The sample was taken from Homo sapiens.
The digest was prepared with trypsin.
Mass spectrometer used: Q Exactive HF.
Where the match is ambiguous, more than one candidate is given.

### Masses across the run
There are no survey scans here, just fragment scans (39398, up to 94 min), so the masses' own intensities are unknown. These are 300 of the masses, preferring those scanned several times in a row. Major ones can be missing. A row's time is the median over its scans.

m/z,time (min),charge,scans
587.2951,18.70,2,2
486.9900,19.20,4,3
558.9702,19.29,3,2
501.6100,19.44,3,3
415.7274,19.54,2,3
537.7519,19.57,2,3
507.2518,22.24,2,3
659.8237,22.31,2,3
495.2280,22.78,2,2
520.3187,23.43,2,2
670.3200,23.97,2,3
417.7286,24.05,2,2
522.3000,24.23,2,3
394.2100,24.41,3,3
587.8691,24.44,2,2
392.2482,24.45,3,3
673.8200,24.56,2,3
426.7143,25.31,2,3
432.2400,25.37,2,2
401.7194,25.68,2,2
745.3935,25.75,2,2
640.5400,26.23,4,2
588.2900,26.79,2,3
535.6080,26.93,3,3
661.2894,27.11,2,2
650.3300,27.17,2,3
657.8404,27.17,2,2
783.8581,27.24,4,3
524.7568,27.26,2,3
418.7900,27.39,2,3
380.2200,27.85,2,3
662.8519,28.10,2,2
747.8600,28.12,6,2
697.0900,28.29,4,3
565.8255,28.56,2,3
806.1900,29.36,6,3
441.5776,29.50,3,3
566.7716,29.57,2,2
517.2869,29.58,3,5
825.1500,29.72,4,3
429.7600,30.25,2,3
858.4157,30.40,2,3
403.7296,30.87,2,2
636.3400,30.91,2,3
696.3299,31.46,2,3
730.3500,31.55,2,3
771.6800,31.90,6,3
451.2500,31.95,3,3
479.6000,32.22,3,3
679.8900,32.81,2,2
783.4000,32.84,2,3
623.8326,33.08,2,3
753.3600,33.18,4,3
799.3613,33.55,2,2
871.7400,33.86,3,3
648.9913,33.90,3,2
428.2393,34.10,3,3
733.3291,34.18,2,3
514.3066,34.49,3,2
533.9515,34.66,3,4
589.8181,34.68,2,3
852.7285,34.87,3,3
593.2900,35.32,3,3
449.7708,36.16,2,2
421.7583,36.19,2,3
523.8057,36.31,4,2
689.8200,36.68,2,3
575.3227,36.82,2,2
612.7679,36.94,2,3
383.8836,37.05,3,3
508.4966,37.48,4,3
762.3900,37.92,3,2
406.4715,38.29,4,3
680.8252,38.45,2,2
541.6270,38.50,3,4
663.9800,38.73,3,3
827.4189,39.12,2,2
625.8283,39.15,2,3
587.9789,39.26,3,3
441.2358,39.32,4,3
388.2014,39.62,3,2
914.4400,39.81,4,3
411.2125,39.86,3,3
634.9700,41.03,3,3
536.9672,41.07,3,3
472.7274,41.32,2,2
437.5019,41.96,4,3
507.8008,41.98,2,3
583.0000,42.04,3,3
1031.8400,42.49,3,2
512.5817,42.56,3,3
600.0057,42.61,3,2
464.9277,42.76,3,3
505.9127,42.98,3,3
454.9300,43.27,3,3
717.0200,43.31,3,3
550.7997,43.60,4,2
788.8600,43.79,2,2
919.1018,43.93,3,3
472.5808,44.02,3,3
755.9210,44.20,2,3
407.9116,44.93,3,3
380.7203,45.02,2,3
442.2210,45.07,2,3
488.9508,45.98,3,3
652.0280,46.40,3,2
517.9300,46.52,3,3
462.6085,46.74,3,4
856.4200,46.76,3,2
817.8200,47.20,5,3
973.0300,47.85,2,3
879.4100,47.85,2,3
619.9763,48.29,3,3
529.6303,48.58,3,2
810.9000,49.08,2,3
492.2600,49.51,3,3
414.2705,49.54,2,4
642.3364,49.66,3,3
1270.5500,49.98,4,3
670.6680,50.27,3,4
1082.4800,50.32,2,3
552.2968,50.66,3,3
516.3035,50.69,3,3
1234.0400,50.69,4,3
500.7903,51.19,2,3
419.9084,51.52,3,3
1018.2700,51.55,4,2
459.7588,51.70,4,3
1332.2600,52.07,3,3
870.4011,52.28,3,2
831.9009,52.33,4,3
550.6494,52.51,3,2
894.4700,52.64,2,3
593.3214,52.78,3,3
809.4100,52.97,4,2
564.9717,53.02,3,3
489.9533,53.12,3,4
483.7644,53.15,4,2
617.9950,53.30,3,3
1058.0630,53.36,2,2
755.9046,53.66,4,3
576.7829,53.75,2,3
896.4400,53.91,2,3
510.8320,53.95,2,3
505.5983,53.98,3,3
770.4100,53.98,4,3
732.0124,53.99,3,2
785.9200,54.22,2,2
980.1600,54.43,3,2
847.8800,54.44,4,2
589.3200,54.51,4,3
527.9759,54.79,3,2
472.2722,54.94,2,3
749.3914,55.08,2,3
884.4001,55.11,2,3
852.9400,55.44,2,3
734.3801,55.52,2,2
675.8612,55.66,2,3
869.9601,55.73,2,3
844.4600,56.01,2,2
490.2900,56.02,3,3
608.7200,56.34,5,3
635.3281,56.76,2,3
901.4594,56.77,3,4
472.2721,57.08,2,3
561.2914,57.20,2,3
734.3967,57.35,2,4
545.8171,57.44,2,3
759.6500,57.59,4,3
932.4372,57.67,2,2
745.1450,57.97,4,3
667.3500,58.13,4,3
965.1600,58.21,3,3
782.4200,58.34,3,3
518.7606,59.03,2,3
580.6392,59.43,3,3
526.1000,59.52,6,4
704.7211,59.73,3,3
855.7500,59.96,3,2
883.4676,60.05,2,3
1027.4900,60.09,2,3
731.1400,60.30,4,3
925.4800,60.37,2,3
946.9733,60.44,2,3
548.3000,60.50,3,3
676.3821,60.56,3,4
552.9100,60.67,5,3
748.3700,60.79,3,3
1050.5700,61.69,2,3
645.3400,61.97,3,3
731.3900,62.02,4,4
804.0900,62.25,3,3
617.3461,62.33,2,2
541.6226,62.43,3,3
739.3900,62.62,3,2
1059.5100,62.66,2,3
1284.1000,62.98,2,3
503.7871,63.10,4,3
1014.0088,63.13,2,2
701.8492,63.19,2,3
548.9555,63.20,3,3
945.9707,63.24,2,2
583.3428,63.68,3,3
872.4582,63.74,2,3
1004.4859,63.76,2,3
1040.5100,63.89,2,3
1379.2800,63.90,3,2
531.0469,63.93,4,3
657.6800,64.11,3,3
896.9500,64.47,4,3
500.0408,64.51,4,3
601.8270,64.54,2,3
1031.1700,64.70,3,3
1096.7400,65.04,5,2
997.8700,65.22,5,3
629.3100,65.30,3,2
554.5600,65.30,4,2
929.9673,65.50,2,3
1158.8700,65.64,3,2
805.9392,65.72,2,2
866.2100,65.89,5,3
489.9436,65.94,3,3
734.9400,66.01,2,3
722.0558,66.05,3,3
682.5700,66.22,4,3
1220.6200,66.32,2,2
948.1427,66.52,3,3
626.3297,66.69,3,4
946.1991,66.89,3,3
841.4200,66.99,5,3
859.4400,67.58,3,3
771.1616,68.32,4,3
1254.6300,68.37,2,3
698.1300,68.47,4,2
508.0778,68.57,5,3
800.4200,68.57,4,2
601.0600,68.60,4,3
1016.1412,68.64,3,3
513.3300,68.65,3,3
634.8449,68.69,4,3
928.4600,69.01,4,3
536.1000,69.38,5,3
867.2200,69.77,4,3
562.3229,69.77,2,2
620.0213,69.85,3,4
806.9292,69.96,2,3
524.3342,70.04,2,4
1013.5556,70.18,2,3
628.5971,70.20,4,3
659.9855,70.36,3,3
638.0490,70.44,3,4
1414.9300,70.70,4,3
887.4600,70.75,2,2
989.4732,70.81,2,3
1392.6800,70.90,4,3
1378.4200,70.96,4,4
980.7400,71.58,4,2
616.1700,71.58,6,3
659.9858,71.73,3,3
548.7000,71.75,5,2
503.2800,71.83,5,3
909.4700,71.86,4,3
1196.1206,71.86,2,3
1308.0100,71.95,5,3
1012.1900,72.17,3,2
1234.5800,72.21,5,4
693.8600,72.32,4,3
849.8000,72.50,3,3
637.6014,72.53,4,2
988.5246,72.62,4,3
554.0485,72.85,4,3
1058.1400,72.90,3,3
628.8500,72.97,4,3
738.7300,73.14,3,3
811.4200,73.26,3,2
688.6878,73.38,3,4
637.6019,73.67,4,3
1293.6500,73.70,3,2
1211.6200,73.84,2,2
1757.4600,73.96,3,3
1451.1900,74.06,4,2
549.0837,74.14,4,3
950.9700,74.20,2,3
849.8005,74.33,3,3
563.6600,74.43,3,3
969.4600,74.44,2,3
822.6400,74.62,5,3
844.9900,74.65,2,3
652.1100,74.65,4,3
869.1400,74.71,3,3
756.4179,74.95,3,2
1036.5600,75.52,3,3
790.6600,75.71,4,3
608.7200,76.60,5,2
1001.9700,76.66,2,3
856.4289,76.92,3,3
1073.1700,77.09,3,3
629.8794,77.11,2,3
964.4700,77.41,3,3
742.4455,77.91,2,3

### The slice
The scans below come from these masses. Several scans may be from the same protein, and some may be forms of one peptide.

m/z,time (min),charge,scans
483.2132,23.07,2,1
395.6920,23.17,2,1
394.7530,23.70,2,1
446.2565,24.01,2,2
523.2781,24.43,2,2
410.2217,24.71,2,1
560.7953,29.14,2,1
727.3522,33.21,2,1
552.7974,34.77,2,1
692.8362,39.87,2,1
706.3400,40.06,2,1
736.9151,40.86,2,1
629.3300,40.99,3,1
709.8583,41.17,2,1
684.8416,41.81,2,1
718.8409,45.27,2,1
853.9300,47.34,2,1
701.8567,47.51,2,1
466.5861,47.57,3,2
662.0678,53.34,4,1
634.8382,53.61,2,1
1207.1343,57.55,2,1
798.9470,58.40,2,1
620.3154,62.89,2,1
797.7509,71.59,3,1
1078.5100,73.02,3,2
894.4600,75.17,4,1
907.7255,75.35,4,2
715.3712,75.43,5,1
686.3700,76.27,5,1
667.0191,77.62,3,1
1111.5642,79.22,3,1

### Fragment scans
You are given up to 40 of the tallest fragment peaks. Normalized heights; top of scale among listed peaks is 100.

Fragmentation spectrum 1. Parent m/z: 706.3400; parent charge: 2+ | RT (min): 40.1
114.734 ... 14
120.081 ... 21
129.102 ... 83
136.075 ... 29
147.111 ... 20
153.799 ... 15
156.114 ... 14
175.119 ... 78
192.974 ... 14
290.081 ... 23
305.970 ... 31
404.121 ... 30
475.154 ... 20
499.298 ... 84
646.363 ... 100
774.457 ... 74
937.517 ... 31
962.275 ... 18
Candidate: (carb)-MDNAYKFPNLR, probability 90%
Protein: Aldehyde oxidase (AOX1, Q06278)
Matched peaks: y1 175.119, y4 499.298, y5 646.363, y6 774.457, y7 937.517, b2 290.081, b3 404.121, b4 475.154, immonium F 120.081, immonium Y 136.075

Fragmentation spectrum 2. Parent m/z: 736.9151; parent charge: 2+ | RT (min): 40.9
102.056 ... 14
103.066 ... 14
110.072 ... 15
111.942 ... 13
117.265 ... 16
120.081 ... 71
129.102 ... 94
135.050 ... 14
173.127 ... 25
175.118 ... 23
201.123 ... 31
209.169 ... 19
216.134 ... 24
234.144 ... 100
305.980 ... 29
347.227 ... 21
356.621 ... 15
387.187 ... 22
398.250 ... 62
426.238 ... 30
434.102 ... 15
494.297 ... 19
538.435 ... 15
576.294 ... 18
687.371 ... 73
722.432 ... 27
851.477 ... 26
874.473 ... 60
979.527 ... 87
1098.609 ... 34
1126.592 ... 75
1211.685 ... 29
Candidate: RQIPLNEQFLSK, probability 99%
Protein: Aldehyde oxidase (AOX1, Q06278)
Matched peaks: y2 234.144, y3 347.227, y4 494.297, b3 398.250, b6 722.432, b7 851.477, b7++ 426.238, b8 979.527, b9 1126.592, y1-H2O 129.102, y2-H2O 216.134, a9 1098.609, internal-LS-CO 173.127, internal-LS 201.123, immonium E 102.056, immonium F 120.081

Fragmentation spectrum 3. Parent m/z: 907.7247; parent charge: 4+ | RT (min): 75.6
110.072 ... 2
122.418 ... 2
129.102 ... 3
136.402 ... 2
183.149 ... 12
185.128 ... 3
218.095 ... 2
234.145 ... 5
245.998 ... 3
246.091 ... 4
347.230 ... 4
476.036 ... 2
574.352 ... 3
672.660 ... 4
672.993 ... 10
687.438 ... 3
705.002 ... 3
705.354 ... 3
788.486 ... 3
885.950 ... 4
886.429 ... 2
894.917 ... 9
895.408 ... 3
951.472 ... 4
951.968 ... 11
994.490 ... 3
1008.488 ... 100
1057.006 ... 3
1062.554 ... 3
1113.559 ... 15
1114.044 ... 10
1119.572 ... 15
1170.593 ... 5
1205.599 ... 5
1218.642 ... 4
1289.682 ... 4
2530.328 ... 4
Candidate: NMASLGGHIISRHPDSDLNPILAVGNC(cam)TLNLLSK, probability 90%
Protein: Aldehyde oxidase (AOX1, Q06278)
Matched peaks: y2 234.145, y3 347.230, y5 574.352, y6 687.438, y7 788.486, y9 1062.554, y10 1119.572, y11 1218.642, y12 1289.682, b2 246.091, b17++ 894.917, b18++ 951.472, b19++ 1008.488, b19+++ 672.660, b20++ 1057.006, b20+++ 705.002, b21++ 1113.559, b23++ 1205.599, y1-H2O 129.102, y23-NH3 2530.328, b17-NH3++ 886.429, a2 218.095, internal-LA 185.128, immonium H 110.072, b19+++ 13C 672.993

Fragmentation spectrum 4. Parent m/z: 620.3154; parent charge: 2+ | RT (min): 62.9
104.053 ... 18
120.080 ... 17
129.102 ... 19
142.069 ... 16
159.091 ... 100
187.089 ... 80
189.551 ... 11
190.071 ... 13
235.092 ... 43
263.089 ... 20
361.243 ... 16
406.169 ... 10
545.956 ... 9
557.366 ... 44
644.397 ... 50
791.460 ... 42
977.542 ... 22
Candidate: MMWFSPVTLK, probability 99%
Protein: Aldehyde oxidase (AOX1, Q06278)
Matched peaks: y3 361.243, y5 557.366, y6 644.397, y7 791.460, y8 977.542, b2 263.089, y1-H2O 129.102, a2 235.092, immonium M 104.053, immonium F 120.080, immonium W 159.091

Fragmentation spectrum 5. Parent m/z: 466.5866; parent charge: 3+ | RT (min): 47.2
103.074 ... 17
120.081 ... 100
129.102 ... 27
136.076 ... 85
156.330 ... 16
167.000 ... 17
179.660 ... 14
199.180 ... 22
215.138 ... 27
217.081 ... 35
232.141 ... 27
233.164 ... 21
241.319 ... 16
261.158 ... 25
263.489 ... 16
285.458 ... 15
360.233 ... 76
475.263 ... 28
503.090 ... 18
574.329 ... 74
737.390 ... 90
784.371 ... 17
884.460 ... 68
Candidate: ASELLFYVN(deam)GRK, probability 90%
Protein: Aldehyde oxidase (AOX1, Q06278)
Matched peaks: y3 360.233, y4 475.263, y5 574.329, y6 737.390, y7 884.460, y1-H2O 129.102, internal-SE 217.081, internal-LF-CO 233.164, internal-LF 261.158, immonium F 120.081, immonium Y 136.076

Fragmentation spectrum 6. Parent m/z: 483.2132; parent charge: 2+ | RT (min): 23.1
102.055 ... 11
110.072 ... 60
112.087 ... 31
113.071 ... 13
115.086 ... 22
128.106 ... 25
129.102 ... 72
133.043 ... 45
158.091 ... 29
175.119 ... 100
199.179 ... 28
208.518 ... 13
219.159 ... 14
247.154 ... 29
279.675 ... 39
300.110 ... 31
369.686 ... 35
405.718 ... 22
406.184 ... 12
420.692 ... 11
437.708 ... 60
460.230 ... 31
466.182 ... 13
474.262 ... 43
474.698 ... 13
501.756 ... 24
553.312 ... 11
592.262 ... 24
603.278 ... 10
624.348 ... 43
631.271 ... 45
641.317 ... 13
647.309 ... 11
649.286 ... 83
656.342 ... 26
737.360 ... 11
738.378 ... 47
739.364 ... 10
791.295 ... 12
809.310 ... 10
Candidate: C(cam)RGWAC(cam)R, probability 99%
Protein: Aldehyde oxidase (AOX1, Q06278)
Matched peaks: y1 175.119, y3 406.184, y4 592.262, y5 649.286, b5 631.271, b6 791.295, y1-NH3 158.091, b2-NH3 300.110, a1 133.043, a5 603.278, p-NH3++ 474.698, immonium R-NH3 112.087

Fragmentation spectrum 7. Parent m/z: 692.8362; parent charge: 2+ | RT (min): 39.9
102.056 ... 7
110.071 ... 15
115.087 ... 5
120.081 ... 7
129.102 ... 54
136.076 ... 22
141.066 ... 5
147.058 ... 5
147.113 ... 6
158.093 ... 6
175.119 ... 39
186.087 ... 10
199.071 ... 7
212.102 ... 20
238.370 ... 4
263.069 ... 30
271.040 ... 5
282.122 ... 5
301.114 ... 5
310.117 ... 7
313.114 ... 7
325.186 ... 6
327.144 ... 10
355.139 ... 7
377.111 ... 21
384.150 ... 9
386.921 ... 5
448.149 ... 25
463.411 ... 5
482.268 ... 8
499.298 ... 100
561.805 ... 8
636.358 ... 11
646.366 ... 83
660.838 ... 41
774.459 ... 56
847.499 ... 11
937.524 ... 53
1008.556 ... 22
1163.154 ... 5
Compared with scan 1, this peptide measures about 27.01 Da lighter. The peaks in common include that scan's y1, y4, y5, y6 and y7. Shifted by that mass: scan 1's b2 to 263.069, b3 to 377.111, b4 to 448.149.
Candidate: M(ox)DNAYKFPNLR, probability 99%
Protein: Aldehyde oxidase (AOX1, Q06278)
Matched peaks: y1 175.119, y4 499.298, y5 646.366, y6 774.459, y7 937.524, y8 1008.556, y9++ 561.805, b2 263.069, b3 377.111, b4 448.149, y1-NH3 158.093, y4-NH3 482.268, b2-CH4SO 199.071, b3-CH4SO 313.114, b4-CH4SO 384.150, p-CH4SO++ 660.838, internal-NA 186.087, internal-PN 212.102, internal-DNA 301.114, internal-PNL 325.186, immonium F 120.081, immonium Y 136.076

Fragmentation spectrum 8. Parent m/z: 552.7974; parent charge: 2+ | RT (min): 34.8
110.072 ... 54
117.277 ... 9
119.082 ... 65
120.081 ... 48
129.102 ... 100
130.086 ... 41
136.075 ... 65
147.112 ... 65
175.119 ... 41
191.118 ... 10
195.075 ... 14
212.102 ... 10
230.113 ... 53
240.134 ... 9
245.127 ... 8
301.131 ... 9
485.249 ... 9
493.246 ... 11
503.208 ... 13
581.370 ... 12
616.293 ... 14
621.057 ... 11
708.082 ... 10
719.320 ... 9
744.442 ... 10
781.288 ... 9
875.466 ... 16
Candidate: TQMYHALLK, probability 98%
Protein: Aldehyde oxidase (AOX1, Q06278)
Matched peaks: y1 147.112, y5 581.370, y6 744.442, y7 875.466, b2 230.113, y1-H2O 129.102, y1-NH3 130.086, b2-H2O 212.102, internal-YH 301.131, internal-YHAL 485.249, internal-MYHA 503.208, immonium H 110.072, immonium Y 136.075

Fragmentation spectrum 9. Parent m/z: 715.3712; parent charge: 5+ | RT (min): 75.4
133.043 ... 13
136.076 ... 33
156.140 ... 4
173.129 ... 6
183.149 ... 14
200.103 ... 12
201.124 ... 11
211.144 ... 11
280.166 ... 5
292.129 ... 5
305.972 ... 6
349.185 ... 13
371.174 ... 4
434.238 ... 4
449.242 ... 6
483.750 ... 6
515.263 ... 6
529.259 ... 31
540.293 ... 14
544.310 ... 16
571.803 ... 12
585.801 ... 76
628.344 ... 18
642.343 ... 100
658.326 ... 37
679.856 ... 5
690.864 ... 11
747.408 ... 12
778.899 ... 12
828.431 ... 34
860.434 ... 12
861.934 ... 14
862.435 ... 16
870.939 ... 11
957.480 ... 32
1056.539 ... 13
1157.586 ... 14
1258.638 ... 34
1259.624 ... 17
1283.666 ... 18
Candidate: IRHHPANAC(cam)LIPIC(cam)SLYGAAVTTVEGIGSTHTR, probability 99%
Protein: Aldehyde oxidase (AOX1, Q06278)
Matched peaks: y6 658.326, y8 828.431, y9 957.480, y10 1056.539, y11 1157.586, y12 1258.638, y16++ 778.899, y17++ 860.434, b4 544.310, b8++ 449.242, b9++ 529.259, b10++ 585.801, b11 1283.666, b11++ 642.343, b12++ 690.864, b13++ 747.408, b15++ 870.939, b15-H2O++ 861.934, b15-NH3++ 862.435, internal-SL-CO 173.129, internal-IP-CO 183.149, internal-GAA 200.103, internal-SL 201.124, internal-IP 211.144, internal-YGA 292.129, internal-PIC(cam) 371.174, immonium C(cam) 133.043, immonium Y 136.076

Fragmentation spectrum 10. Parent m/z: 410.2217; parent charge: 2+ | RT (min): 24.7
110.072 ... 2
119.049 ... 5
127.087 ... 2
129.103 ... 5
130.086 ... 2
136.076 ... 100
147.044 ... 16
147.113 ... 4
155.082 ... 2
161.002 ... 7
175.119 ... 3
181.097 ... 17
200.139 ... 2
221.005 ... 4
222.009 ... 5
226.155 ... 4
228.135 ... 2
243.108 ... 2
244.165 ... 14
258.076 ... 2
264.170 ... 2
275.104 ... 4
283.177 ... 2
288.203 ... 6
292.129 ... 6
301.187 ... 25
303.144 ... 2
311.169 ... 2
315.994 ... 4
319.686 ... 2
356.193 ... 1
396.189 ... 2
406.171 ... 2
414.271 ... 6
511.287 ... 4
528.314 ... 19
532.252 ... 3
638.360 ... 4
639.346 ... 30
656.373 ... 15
Candidate: YQNIGPK, probability 99%
Protein: Aldehyde oxidase (AOX1, Q06278)
Matched peaks: y1 147.113, y2 244.165, y3 301.187, y4 414.271, y5 528.314, y6 656.373, b2 292.129, b3 406.171, y1-H2O 129.103, y1-NH3 130.086, y2-H2O 226.155, y3-H2O 283.177, y5-NH3 511.287, y6-NH3 639.346, b2-NH3 275.104, internal-GP-CO 127.087, internal-GP 155.082, internal-NI-CO 200.139, internal-NI 228.135, internal-QN 243.108, internal-QNI 356.193, immonium Y 136.076

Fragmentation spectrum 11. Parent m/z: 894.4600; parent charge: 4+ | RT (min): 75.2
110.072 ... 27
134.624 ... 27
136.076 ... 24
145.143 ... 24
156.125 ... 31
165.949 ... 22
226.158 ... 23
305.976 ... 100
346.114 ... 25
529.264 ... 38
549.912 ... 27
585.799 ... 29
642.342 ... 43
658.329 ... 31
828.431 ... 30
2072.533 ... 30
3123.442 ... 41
Candidate: IRHHPANAC(cam)LIPIC(cam)SLYGAAVTTVEGIGSTHTR via the M+2 peak, probability 60%
Protein: Aldehyde oxidase (AOX1, Q06278), if the peptide is right
Matched peaks: y6 658.329, y8 828.431, b9++ 529.264, b10++ 585.799, b11++ 642.342, immonium H 110.072, immonium Y 136.076

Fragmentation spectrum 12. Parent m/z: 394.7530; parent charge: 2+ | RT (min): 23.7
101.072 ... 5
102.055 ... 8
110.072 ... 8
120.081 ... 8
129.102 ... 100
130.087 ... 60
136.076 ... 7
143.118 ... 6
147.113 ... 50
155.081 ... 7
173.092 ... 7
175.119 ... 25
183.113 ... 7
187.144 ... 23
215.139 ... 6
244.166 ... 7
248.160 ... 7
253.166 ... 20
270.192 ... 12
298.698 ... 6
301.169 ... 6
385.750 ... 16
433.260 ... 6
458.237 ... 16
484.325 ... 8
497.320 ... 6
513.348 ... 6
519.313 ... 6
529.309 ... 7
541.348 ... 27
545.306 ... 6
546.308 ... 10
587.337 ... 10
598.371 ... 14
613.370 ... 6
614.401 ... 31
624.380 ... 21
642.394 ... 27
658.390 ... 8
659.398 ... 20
Candidate: LRLTGTK, probability 98%
Protein: Aldehyde oxidase (AOX1, Q06278)
Matched peaks: y1 147.113, y2 248.160, y5 519.313, b2 270.192, b4 484.325, b5 541.348, b6 642.394, y1-H2O 129.102, y1-NH3 130.087, y6-NH3 658.390, b2-NH3 253.166, b6-H2O 624.380, a5 513.348, a6 614.401, p-H2O++ 385.750, internal-LT-CO 187.144, internal-LT 215.139

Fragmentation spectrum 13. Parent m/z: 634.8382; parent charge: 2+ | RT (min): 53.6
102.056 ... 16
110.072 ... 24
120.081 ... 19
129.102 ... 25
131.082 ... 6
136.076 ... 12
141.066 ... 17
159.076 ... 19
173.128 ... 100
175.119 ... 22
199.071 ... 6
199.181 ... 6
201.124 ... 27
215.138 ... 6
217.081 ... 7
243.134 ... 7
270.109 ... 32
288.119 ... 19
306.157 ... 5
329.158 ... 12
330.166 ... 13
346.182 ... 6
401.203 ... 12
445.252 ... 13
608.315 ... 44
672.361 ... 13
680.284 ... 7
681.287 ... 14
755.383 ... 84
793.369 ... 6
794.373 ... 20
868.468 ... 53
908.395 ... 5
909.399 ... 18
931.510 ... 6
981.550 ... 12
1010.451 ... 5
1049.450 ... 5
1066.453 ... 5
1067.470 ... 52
Compared with scan 5, this peptide measures about 129.08 Da lighter. Moved by the same mass: scan 5's y4 to 346.182 (y3 here), y5 to 445.252 (y4 here), y6 to 608.315 (y5 here), y7 to 755.383 (y6 here).
Candidate: ASELLFYVNGR, probability 99%
Protein: Aldehyde oxidase (AOX1, Q06278)
Matched peaks: y1 175.119, y3 346.182, y4 445.252, y5 608.315, y6 755.383, y7 868.468, y8 981.550, b2 159.076, b3 288.119, b4 401.203, y3-NH3 329.158, b2-H2O 141.066, b3-H2O 270.109, a2 131.082, internal-SE-H2O 199.071, internal-EL-CO 215.138, internal-SE 217.081, internal-EL 243.134, internal-SEL 330.166, immonium E 102.056, immonium F 120.081, immonium Y 136.076

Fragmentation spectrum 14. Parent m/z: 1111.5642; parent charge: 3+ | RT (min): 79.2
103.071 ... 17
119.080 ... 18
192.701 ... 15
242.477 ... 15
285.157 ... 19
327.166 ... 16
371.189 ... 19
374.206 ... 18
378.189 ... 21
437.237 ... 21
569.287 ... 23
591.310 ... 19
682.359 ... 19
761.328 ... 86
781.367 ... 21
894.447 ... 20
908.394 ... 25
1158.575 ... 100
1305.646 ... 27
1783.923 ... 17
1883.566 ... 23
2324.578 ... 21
Candidate: (ac)-LFAEEEFLPLDPTQELIFPPELMIMAEK, probability 40%
Protein: Aldehyde oxidase (AOX1, Q06278), if the peptide is right
Matched peaks: y5 591.310, y10 1158.575, y11 1305.646, b3 374.206, b6 761.328, b7 908.394, b2-H2O 285.157, internal-QEL 371.189, internal-PPEL 437.237, internal-PTQEL 569.287

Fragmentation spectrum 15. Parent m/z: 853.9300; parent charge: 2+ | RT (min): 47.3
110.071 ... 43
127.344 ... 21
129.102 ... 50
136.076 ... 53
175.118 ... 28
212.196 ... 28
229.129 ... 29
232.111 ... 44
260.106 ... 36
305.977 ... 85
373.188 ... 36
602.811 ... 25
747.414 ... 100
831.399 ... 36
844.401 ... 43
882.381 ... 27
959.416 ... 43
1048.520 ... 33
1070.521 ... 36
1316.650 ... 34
Candidate: C(cam)VLERGEDMLITGGR via the M+1 peak, probability 99%
Protein: Aldehyde oxidase (AOX1, Q06278)
Matched peaks: y1 175.118, y7 747.414, y10 1048.520, y11++ 602.811, b2 260.106, b3 373.188, b7 844.401, b8 959.416, b11 1316.650, a2 232.111

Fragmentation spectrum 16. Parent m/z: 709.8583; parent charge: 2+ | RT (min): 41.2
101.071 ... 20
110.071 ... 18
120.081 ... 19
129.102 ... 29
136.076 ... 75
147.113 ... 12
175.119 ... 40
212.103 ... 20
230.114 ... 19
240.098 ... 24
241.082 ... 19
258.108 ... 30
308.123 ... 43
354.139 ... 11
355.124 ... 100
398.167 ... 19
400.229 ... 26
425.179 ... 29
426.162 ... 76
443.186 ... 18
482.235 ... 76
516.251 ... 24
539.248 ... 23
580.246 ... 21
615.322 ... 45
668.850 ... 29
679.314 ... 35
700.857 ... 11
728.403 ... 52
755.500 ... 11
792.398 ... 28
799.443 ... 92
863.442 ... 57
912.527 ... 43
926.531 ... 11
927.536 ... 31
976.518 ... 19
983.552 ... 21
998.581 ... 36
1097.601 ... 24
Candidate: QENALAIVNSGM(ox)R, probability 99%
Protein: Aldehyde oxidase (AOX1, Q06278)
Matched peaks: y1 175.119, y5 580.246, y6 679.314, y7 792.398, y8 863.442, y9 976.518, b2 258.108, b4 443.186, y5-CH4SO 516.251, y7-CH4SO 728.403, y8-CH4SO 799.443, y9-CH4SO 912.527, y10-CH4SO 983.552, y11-CH4SO 1097.601, b2-H2O 240.098, b2-NH3 241.082, b3-H2O 354.139, b3-NH3 355.124, b4-H2O 425.179, b4-NH3 426.162, b5-NH3 539.248, a1 101.071, a2 230.114, p-H2O++ 700.857

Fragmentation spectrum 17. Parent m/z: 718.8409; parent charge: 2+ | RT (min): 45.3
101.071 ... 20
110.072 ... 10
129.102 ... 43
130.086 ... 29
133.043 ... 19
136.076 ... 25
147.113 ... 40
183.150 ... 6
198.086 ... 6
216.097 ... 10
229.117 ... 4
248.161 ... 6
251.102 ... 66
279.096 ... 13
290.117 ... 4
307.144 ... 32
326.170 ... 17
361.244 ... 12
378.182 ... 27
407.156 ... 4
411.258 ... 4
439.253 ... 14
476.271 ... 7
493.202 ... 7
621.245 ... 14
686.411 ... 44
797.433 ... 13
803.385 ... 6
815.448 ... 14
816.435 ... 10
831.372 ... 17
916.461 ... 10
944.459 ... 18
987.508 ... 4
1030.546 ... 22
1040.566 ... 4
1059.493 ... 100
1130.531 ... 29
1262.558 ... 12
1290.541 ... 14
Candidate: C(pyrocam)TGYRPIIDAC(cam)K, probability 65%
Protein: Aldehyde oxidase (AOX1, Q06278), if the peptide is right
Matched peaks: y1 147.113, y2 307.144, y3 378.182, y4 493.202, y7 816.435, b5 621.245, b7 831.372, b8 944.459, b9 1059.493, b10 1130.531, b11 1290.541, y1-H2O 129.102, y1-NH3 130.086, y2-NH3 290.117, a7 803.385, a11 1262.558, internal-ID 229.117, internal-PIID 439.253, immonium C(cam) 133.043, immonium Y 136.076

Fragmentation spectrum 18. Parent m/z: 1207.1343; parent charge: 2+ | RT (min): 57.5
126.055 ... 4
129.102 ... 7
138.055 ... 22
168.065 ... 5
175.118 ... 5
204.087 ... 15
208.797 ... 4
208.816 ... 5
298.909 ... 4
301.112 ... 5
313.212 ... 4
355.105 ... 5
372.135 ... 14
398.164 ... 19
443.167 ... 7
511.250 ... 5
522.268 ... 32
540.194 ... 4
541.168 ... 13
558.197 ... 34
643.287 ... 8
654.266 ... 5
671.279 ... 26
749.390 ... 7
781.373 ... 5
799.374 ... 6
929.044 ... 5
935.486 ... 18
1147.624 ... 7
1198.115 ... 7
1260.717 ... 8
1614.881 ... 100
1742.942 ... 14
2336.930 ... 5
Candidate: C(cam)PNADLKPQEILVSVNIPYSR, probability 99%
Protein: Aldehyde oxidase (AOX1, Q06278)
Matched peaks: y1 175.118, y4 522.268, y6 749.390, y8 935.486, y11 1260.717, y14 1614.881, b3 372.135, b4 443.167, b5 558.197, b6 671.279, b7 799.374, b3-NH3 355.105, b5-H2O 540.194, b5-NH3 541.168, b6-NH3 654.266, b7-H2O 781.373, a6 643.287, p-H2O++ 1198.115, internal-NAD 301.112, internal-PNAD 398.164, internal-PNADL 511.250

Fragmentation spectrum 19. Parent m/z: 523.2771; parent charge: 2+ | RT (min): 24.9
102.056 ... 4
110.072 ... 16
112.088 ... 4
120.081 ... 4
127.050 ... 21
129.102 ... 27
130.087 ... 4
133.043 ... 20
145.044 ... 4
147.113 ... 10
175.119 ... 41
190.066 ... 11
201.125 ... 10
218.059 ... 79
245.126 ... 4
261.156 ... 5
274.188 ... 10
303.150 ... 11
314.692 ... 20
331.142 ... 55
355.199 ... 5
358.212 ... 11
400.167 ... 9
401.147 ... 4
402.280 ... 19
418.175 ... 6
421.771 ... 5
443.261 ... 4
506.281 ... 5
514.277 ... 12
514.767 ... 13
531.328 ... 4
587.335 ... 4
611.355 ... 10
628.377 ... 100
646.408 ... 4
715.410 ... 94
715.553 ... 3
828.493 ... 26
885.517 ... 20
Candidate: C(cam)GLSPEKVR, probability 99%
Protein: Aldehyde oxidase (AOX1, Q06278)
Matched peaks: y1 175.119, y2 274.188, y3 402.280, y4 531.328, y5 628.377, y5++ 314.692, y6 715.410, y6++ 358.212, y7 828.493, y8 885.517, y8++ 443.261, b2 218.059, b3 331.142, b4 418.175, y5-NH3 611.355, b4-H2O 400.167, a1 133.043, a2 190.066, a3 303.150, p-NH3++ 514.767, internal-LS 201.125, internal-PEK 355.199, immonium E 102.056, immonium R-NH3 112.088

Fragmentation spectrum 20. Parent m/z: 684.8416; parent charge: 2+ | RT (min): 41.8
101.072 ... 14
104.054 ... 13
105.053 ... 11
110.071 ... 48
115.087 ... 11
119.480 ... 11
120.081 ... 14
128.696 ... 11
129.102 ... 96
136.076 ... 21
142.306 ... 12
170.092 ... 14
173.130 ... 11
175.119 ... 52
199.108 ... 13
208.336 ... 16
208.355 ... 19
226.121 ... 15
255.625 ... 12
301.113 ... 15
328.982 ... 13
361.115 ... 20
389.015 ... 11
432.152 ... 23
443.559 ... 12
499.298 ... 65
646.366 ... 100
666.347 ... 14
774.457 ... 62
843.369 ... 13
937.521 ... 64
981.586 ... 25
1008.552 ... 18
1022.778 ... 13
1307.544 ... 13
Relative to scan 7, the neutral mass is about 15.99 Da lighter. The peaks in common include scan 7's y1, y4, y5, y6, y7 and y8. Moved by the same mass: that scan's b3 to 361.115, b4 to 432.152.
Candidate: MDNAYKFPNLR, probability 99%
Protein: Aldehyde oxidase (AOX1, Q06278)
Matched peaks: y1 175.119, y4 499.298, y5 646.366, y6 774.457, y7 937.521, y8 1008.552, b3 361.115, b4 432.152, internal-DNA 301.113, immonium M 104.054, immonium F 120.081, immonium Y 136.076

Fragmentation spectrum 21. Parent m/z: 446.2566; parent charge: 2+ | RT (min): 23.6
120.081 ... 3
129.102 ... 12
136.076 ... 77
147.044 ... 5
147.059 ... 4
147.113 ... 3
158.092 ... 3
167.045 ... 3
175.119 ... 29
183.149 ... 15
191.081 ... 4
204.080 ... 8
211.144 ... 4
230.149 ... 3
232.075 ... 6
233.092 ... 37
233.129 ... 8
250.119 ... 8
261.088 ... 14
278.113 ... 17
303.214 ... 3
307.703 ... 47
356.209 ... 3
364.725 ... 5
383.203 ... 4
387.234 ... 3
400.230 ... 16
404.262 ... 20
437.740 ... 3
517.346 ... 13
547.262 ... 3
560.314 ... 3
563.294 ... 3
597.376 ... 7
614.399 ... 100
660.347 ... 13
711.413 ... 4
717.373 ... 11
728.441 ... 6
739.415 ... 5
Candidate: YNPITKR, probability 99%
Protein: Aldehyde oxidase (AOX1, Q06278)
Matched peaks: y1 175.119, y2 303.214, y3 404.262, y4 517.346, y5 614.399, y5++ 307.703, y6 728.441, y6++ 364.725, b2 278.113, y1-NH3 158.092, y3-NH3 387.234, y5-NH3 597.376, y6-NH3 711.413, y6-NH3++ 356.209, b2-NH3 261.088, a2 250.119, p-NH3++ 437.740, internal-PI-CO 183.149, internal-PI 211.144, internal-TK 230.149, immonium Y 136.076

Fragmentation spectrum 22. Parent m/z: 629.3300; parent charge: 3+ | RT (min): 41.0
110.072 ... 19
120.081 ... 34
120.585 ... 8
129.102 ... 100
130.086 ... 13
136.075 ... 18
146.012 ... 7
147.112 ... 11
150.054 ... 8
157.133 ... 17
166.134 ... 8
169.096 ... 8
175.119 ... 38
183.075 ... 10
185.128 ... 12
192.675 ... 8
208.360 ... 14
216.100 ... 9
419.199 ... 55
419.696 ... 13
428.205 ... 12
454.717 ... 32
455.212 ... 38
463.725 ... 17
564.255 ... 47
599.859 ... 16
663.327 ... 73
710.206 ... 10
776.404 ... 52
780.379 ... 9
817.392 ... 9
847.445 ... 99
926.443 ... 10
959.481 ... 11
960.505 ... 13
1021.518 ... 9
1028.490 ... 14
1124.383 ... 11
Candidate: QAQRQENALAIVNSGMR, probability 90%
Protein: Aldehyde oxidase (AOX1, Q06278)
Matched peaks: y1 175.119, y5 564.255, y6 663.327, y7 776.404, y8 847.445, b7++ 428.205, b8 926.443, b8++ 463.725, b2-NH3 183.075, b7-H2O++ 419.199, b7-NH3++ 419.696, b8-H2O++ 454.717, b8-NH3++ 455.212, b9-H2O 1021.518, internal-AL-CO 157.133, internal-AL 185.128

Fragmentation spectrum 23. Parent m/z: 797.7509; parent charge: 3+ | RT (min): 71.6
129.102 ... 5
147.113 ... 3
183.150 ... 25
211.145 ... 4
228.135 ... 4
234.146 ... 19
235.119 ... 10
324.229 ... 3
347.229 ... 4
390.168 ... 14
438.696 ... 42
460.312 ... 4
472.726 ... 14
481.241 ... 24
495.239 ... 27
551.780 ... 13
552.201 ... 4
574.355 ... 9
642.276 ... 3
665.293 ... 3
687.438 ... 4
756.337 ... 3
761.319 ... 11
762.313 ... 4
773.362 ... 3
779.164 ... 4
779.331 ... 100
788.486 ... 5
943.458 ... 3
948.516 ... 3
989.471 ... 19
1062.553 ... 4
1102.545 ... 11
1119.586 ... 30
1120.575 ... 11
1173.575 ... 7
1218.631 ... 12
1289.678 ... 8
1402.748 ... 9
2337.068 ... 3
Compared with scan 3, the neutral mass is about 1236.64 Da lighter. Shared peaks include that scan's y3, y5, y6, y7, y9, y10, y11 and y12. Shifted by that mass, divided by the ion's charge: that scan's b19++ to 390.168 (b7++ here), b20++ to 438.696 (b8++ here), b21++ to 495.239 (b9++ here).
Candidate: HPDSDLNPILAVGNC(cam)TLNLLSK, probability 99%
Protein: Aldehyde oxidase (AOX1, Q06278)
Matched peaks: y1 147.113, y2 234.146, y3 347.229, y4 460.312, y5 574.355, y6 687.438, y7 788.486, y8 948.516, y9 1062.553, y10 1119.586, y11 1218.631, y12 1289.678, y13 1402.748, b2 235.119, b5 552.201, b6 665.293, b7 779.331, b7++ 390.168, b8++ 438.696, b9 989.471, b9++ 495.239, b10 1102.545, b10++ 551.780, b11 1173.575, y1-H2O 129.102, b7-H2O 761.319, b7-NH3 762.313, internal-PI-CO 183.150, internal-PI 211.145, internal-LN 228.135, internal-PIL 324.229, internal-PDSDLN 642.276

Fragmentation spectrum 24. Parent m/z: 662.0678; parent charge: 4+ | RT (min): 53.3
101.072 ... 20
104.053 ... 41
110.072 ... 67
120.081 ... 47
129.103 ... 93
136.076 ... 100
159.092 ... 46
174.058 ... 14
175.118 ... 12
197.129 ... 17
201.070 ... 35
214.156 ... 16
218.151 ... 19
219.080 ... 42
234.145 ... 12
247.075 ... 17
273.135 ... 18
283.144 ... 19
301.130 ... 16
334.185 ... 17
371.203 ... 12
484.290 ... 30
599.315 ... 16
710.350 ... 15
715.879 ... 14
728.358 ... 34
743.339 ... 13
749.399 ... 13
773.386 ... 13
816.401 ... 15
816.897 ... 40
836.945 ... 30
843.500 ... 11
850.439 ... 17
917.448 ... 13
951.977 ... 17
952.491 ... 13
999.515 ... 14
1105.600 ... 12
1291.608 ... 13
Candidate: MDPVHYPSLADKYESALEDLHSK, probability 90%
Protein: Aldehyde oxidase (AOX1, Q06278)
Matched peaks: y2 234.145, y3 371.203, y4 484.290, y5 599.315, y6 728.358, y9 999.515, y11 1291.608, y17++ 951.977, b2 247.075, y1-H2O 129.103, a2 219.080, internal-PV 197.129, internal-HY-CO 273.135, internal-HY 301.130, internal-PVH 334.185, immonium M 104.053, immonium H 110.072, immonium Y 136.076

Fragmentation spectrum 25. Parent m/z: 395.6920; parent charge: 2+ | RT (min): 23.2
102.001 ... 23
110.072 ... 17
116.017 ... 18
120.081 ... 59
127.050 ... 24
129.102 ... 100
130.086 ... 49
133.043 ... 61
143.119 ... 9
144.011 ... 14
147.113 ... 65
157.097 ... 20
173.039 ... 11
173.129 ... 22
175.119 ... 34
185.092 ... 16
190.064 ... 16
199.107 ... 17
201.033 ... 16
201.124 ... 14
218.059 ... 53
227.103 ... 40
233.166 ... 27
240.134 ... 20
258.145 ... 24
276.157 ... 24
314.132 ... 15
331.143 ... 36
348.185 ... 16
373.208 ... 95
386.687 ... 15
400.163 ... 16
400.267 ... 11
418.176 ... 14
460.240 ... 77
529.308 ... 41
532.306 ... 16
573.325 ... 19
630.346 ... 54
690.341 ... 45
Compared with scan 19, the neutral mass is about 255.17 Da lighter. Recurring here: scan 19's b2, b3 and b4. Shifted by that mass: that scan's y3 to 147.113 (y1 here), y4 to 276.157 (y2 here), y5 to 373.208 (y3 here), y6 to 460.240 (y4 here), y7 to 573.325 (y5 here).
Candidate: C(cam)GLSPEK, probability 99%
Protein: Aldehyde oxidase (AOX1, Q06278)
Matched peaks: y1 147.113, y2 276.157, y3 373.208, y4 460.240, y5 573.325, y6 630.346, b2 218.059, b3 331.143, b4 418.176, y1-H2O 129.102, y1-NH3 130.086, y2-H2O 258.145, b4-H2O 400.163, a1 133.043, a2 190.064, p-H2O++ 386.687, internal-SP-CO 157.097, internal-LS-CO 173.129, internal-SP 185.092, internal-PE-CO 199.107, internal-LS 201.124, internal-PE 227.103, internal-SPE 314.132

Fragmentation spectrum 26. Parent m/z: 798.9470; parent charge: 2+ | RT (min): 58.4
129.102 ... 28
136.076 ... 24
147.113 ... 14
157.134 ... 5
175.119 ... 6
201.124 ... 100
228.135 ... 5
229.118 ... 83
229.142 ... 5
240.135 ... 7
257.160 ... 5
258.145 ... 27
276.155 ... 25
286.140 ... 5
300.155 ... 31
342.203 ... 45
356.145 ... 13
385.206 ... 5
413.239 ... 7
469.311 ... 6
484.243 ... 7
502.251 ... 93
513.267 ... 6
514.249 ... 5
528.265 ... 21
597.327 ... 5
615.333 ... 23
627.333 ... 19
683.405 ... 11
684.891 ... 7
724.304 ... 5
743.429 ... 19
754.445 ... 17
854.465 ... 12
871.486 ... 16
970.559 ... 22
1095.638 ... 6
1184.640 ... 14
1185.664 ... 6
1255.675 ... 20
Candidate: DILADVVQKLPEEK, probability 99%
Protein: Aldehyde oxidase (AOX1, Q06278)
Matched peaks: y1 147.113, y2 276.155, y4 502.251, y5 615.333, y6 743.429, y7 871.486, y8 970.559, y10 1184.640, y11 1255.675, y12++ 684.891, b2 229.118, b3 342.203, b4 413.239, b5 528.265, b6 627.333, b8 854.465, b10 1095.638, y1-H2O 129.102, y2-H2O 258.145, y4-H2O 484.243, y5-H2O 597.327, a2 201.124, internal-VQ 228.135, internal-QK 257.160, internal-ADV 286.140, internal-LAD 300.155, internal-PEE 356.145, internal-ADVV 385.206, internal-VQKL 469.311

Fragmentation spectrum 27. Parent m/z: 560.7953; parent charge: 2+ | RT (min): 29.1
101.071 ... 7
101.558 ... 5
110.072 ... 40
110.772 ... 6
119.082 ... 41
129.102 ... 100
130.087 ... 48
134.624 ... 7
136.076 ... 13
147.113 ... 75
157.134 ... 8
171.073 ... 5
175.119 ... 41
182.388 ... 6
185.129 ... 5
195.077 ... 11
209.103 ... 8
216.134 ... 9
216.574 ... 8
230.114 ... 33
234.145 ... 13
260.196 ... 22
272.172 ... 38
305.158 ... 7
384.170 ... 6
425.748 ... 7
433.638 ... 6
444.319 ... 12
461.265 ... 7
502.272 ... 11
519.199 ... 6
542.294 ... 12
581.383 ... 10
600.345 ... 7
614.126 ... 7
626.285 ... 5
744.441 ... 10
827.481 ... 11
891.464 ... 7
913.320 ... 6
Compared with scan 8, this peptide measures about 16.00 Da heavier. Recurring here: scan 8's b2, y1, y5 and y6. Moved by the same mass: that scan's y7 to 891.464.
Candidate: TQM(ox)YHALLK, probability 99%
Protein: Aldehyde oxidase (AOX1, Q06278)
Matched peaks: y1 147.113, y2 260.196, y4 444.319, y5 581.383, y6 744.441, y7 891.464, b2 230.114, y1-H2O 129.102, y1-NH3 130.087, y7-CH4SO 827.481, internal-M(ox)YHA 519.199, immonium Q 101.071, immonium H 110.072, immonium Y 136.076

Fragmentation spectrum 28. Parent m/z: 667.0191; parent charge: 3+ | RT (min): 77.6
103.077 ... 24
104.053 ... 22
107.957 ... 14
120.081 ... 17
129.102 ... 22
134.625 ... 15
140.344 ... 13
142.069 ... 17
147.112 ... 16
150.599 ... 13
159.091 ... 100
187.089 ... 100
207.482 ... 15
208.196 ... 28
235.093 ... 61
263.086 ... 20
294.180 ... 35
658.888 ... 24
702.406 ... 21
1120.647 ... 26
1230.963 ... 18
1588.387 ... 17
Candidate: MMWFSPVTLKELLEFK, probability 90%
Protein: Aldehyde oxidase (AOX1, Q06278)
Matched peaks: y1 147.112, y2 294.180, y9 1120.647, y11++ 658.888, y12++ 702.406, b2 263.086, y1-H2O 129.102, a2 235.093, immonium M 104.053, immonium F 120.081, immonium W 159.091

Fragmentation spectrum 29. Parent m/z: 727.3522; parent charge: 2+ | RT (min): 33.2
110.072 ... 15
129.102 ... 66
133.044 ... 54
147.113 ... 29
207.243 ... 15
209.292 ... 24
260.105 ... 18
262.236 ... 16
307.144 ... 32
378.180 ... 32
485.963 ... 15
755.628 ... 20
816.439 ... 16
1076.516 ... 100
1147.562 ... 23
Candidate: C(cam)TGYRPIIDAC(cam)K, probability 90%
Protein: Aldehyde oxidase (AOX1, Q06278)
Matched peaks: y1 147.113, y2 307.144, y3 378.180, y7 816.439, b9 1076.516, b10 1147.562, y1-H2O 129.102, a1 133.044

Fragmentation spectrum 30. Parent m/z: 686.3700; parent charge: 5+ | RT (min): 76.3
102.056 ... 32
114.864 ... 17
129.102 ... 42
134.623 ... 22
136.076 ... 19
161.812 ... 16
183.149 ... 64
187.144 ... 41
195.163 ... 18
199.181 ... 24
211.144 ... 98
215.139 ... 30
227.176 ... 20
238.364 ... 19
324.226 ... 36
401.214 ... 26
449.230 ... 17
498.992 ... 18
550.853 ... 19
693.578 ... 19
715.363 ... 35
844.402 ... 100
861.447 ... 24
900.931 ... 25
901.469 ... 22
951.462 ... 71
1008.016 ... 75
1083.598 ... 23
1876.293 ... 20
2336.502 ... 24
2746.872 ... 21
Candidate: VKIVYQDLEPLILTIEESIQHNSSFKPER via the M+2 peak, probability 45%; else VKIVYQ(deam)DLEPLILTIEESIQHNSSFKPER via the M+1 peak, probability 10%
Either deamidation, or the instrument picked a heavier isotope.
Protein: Aldehyde oxidase (AOX1, Q06278), if the peptide is right
Matched peaks (first sequence): y3 401.214, y12++ 715.363, y14++ 844.402, y15++ 900.931, y16++ 951.462, y17++ 1008.016, b2-NH3 211.144, b3-NH3 324.226, internal-LT-CO 187.144, internal-LI-CO 199.181, internal-LT 215.139, internal-LI 227.176, immonium E 102.056, immonium Y 136.076

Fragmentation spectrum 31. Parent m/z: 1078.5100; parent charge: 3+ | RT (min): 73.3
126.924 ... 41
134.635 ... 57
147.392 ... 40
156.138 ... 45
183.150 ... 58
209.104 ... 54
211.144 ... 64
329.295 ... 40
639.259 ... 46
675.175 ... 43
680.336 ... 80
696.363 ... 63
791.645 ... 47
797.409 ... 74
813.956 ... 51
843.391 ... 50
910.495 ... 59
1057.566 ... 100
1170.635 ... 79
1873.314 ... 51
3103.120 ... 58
Candidate: HATGEAIYC(cam)DDM(ox)PLVDQELFLTFVTSSR via the M+2 peak, probability 80%; else HATGEAIYC(cam)DDMP(ox)LVDQELFLTFVTSSR via the M+2 peak, probability 10%
The doubt is over which residue is modified.
Protein: Aldehyde oxidase (AOX1, Q06278)
Matched peaks (first sequence): y6 696.363, y7 797.409, y8 910.495, y9 1057.566, y10 1170.635, b2 209.104, b7 680.336, b8 843.391, internal-PL-CO 183.150, internal-PL 211.144

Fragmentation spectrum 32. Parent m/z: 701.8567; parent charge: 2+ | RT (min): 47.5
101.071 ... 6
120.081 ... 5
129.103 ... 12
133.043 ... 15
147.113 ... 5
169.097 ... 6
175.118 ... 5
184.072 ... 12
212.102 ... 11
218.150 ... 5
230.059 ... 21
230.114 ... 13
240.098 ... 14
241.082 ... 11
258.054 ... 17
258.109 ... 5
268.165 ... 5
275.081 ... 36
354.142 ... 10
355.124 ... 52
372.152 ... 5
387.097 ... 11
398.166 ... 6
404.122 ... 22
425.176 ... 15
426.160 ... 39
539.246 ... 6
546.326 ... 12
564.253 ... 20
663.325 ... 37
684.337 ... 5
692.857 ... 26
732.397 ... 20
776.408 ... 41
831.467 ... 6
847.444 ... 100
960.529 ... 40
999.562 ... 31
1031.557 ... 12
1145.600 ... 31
Against scan 16, this peptide measures about 16.00 Da lighter. Recurring here: that scan's b2 and y1. Moved by the same mass: scan 16's y5 to 564.253, y6 to 663.325, y7 to 776.408, y8 to 847.444, y9 to 960.529.
Candidate: QENALAIVNSGMR, probability 99%
Protein: Aldehyde oxidase (AOX1, Q06278)
Matched peaks: y1 175.118, y5 564.253, y6 663.325, y7 776.408, y8 847.444, y9 960.529, y10 1031.557, y11 1145.600, b2 258.109, b3 372.152, b2-H2O 240.098, b2-NH3 241.082, b3-H2O 354.142, b3-NH3 355.124, b4-H2O 425.176, b4-NH3 426.160, b5-NH3 539.246, a1 101.071, a2 230.114, p-H2O++ 692.857
Another precursor seems to contribute: C(cam)NEPAVWSQLAK, 2+, precursor 701.84. Ions: y1 147.113, y2 218.150, b2 275.081, b3 404.122, y5 546.326, y7 831.467, y9 999.562

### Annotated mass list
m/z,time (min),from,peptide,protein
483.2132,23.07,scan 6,C(cam)RGWAC(cam)R,AOX1
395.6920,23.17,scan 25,C(cam)GLSPEK,AOX1
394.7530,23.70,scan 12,LRLTGTK,AOX1
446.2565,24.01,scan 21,YNPITKR,AOX1
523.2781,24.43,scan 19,C(cam)GLSPEKVR,AOX1
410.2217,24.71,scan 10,YQNIGPK,AOX1
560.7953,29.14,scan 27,TQM(ox)YHALLK,AOX1
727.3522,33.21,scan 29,C(cam)TGYRPIIDAC(cam)K,AOX1
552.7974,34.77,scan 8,TQMYHALLK,AOX1
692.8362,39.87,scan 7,M(ox)DNAYKFPNLR,AOX1
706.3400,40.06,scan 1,(carb)-MDNAYKFPNLR,AOX1
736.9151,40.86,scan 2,RQIPLNEQFLSK,AOX1
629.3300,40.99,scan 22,QAQRQENALAIVNSGMR,AOX1
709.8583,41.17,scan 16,QENALAIVNSGM(ox)R,AOX1
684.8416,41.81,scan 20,MDNAYKFPNLR,AOX1
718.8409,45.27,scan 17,C(pyrocam)TGYRPIIDAC(cam)K (uncertain),"AOX1, if the peptide is right"
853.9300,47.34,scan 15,C(cam)VLERGEDMLITGGR via the M+1 peak,AOX1
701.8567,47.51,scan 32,QENALAIVNSGMR,AOX1
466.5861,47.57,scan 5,ASELLFYVN(deam)GRK,AOX1
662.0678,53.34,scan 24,MDPVHYPSLADKYESALEDLHSK,AOX1
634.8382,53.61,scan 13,ASELLFYVNGR,AOX1
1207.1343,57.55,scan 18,C(cam)PNADLKPQEILVSVNIPYSR,AOX1
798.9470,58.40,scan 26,DILADVVQKLPEEK,AOX1
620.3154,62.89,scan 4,MMWFSPVTLK,AOX1
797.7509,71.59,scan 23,HPDSDLNPILAVGNC(cam)TLNLLSK,AOX1
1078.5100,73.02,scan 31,HATGEAIYC(cam)DDM(ox)PLVDQELFLTFVTSSR via the M+2 peak (site uncertain),AOX1
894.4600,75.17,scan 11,IRHHPANAC(cam)LIPIC(cam)SLYGAAVTTVEGIGSTHTR via the M+2 peak (uncertain),"AOX1, if the peptide is right"
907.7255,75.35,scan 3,NMASLGGHIISRHPDSDLNPILAVGNC(cam)TLNLLSK,AOX1
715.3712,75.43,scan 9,IRHHPANAC(cam)LIPIC(cam)SLYGAAVTTVEGIGSTHTR,AOX1
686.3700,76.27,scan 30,VKIVYQDLEPLILTIEESIQHNSSFKPER via the M+2 peak (only a guess),"AOX1, if the peptide is right"
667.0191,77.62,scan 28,MMWFSPVTLKELLEFK,AOX1
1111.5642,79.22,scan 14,(ac)-LFAEEEFLPLDPTQELIFPPELMIMAEK (only a guess),"AOX1, if the peptide is right"

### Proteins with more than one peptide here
- Scans 1, 2, 3, 4, 5, 6, 7, 8, 9, 10, 12, 13, 15, 16, 18, 19, 20, 21, 22, 23, 24, 25, 26, 27, 28, 29, 31 and 32: 24 peptides of Aldehyde oxidase (AOX1, Q06278). These scans cover residues 4-15, 35-41, 59-98, 151-162, 241-256, 317-339, 351-384, 388-420, 430-446, 537-559, 567-573, 592-619, 834-848, 894-911 and 943-951 of its 1338 residues. Scans 11, 14, 17 and 30 may belong here too.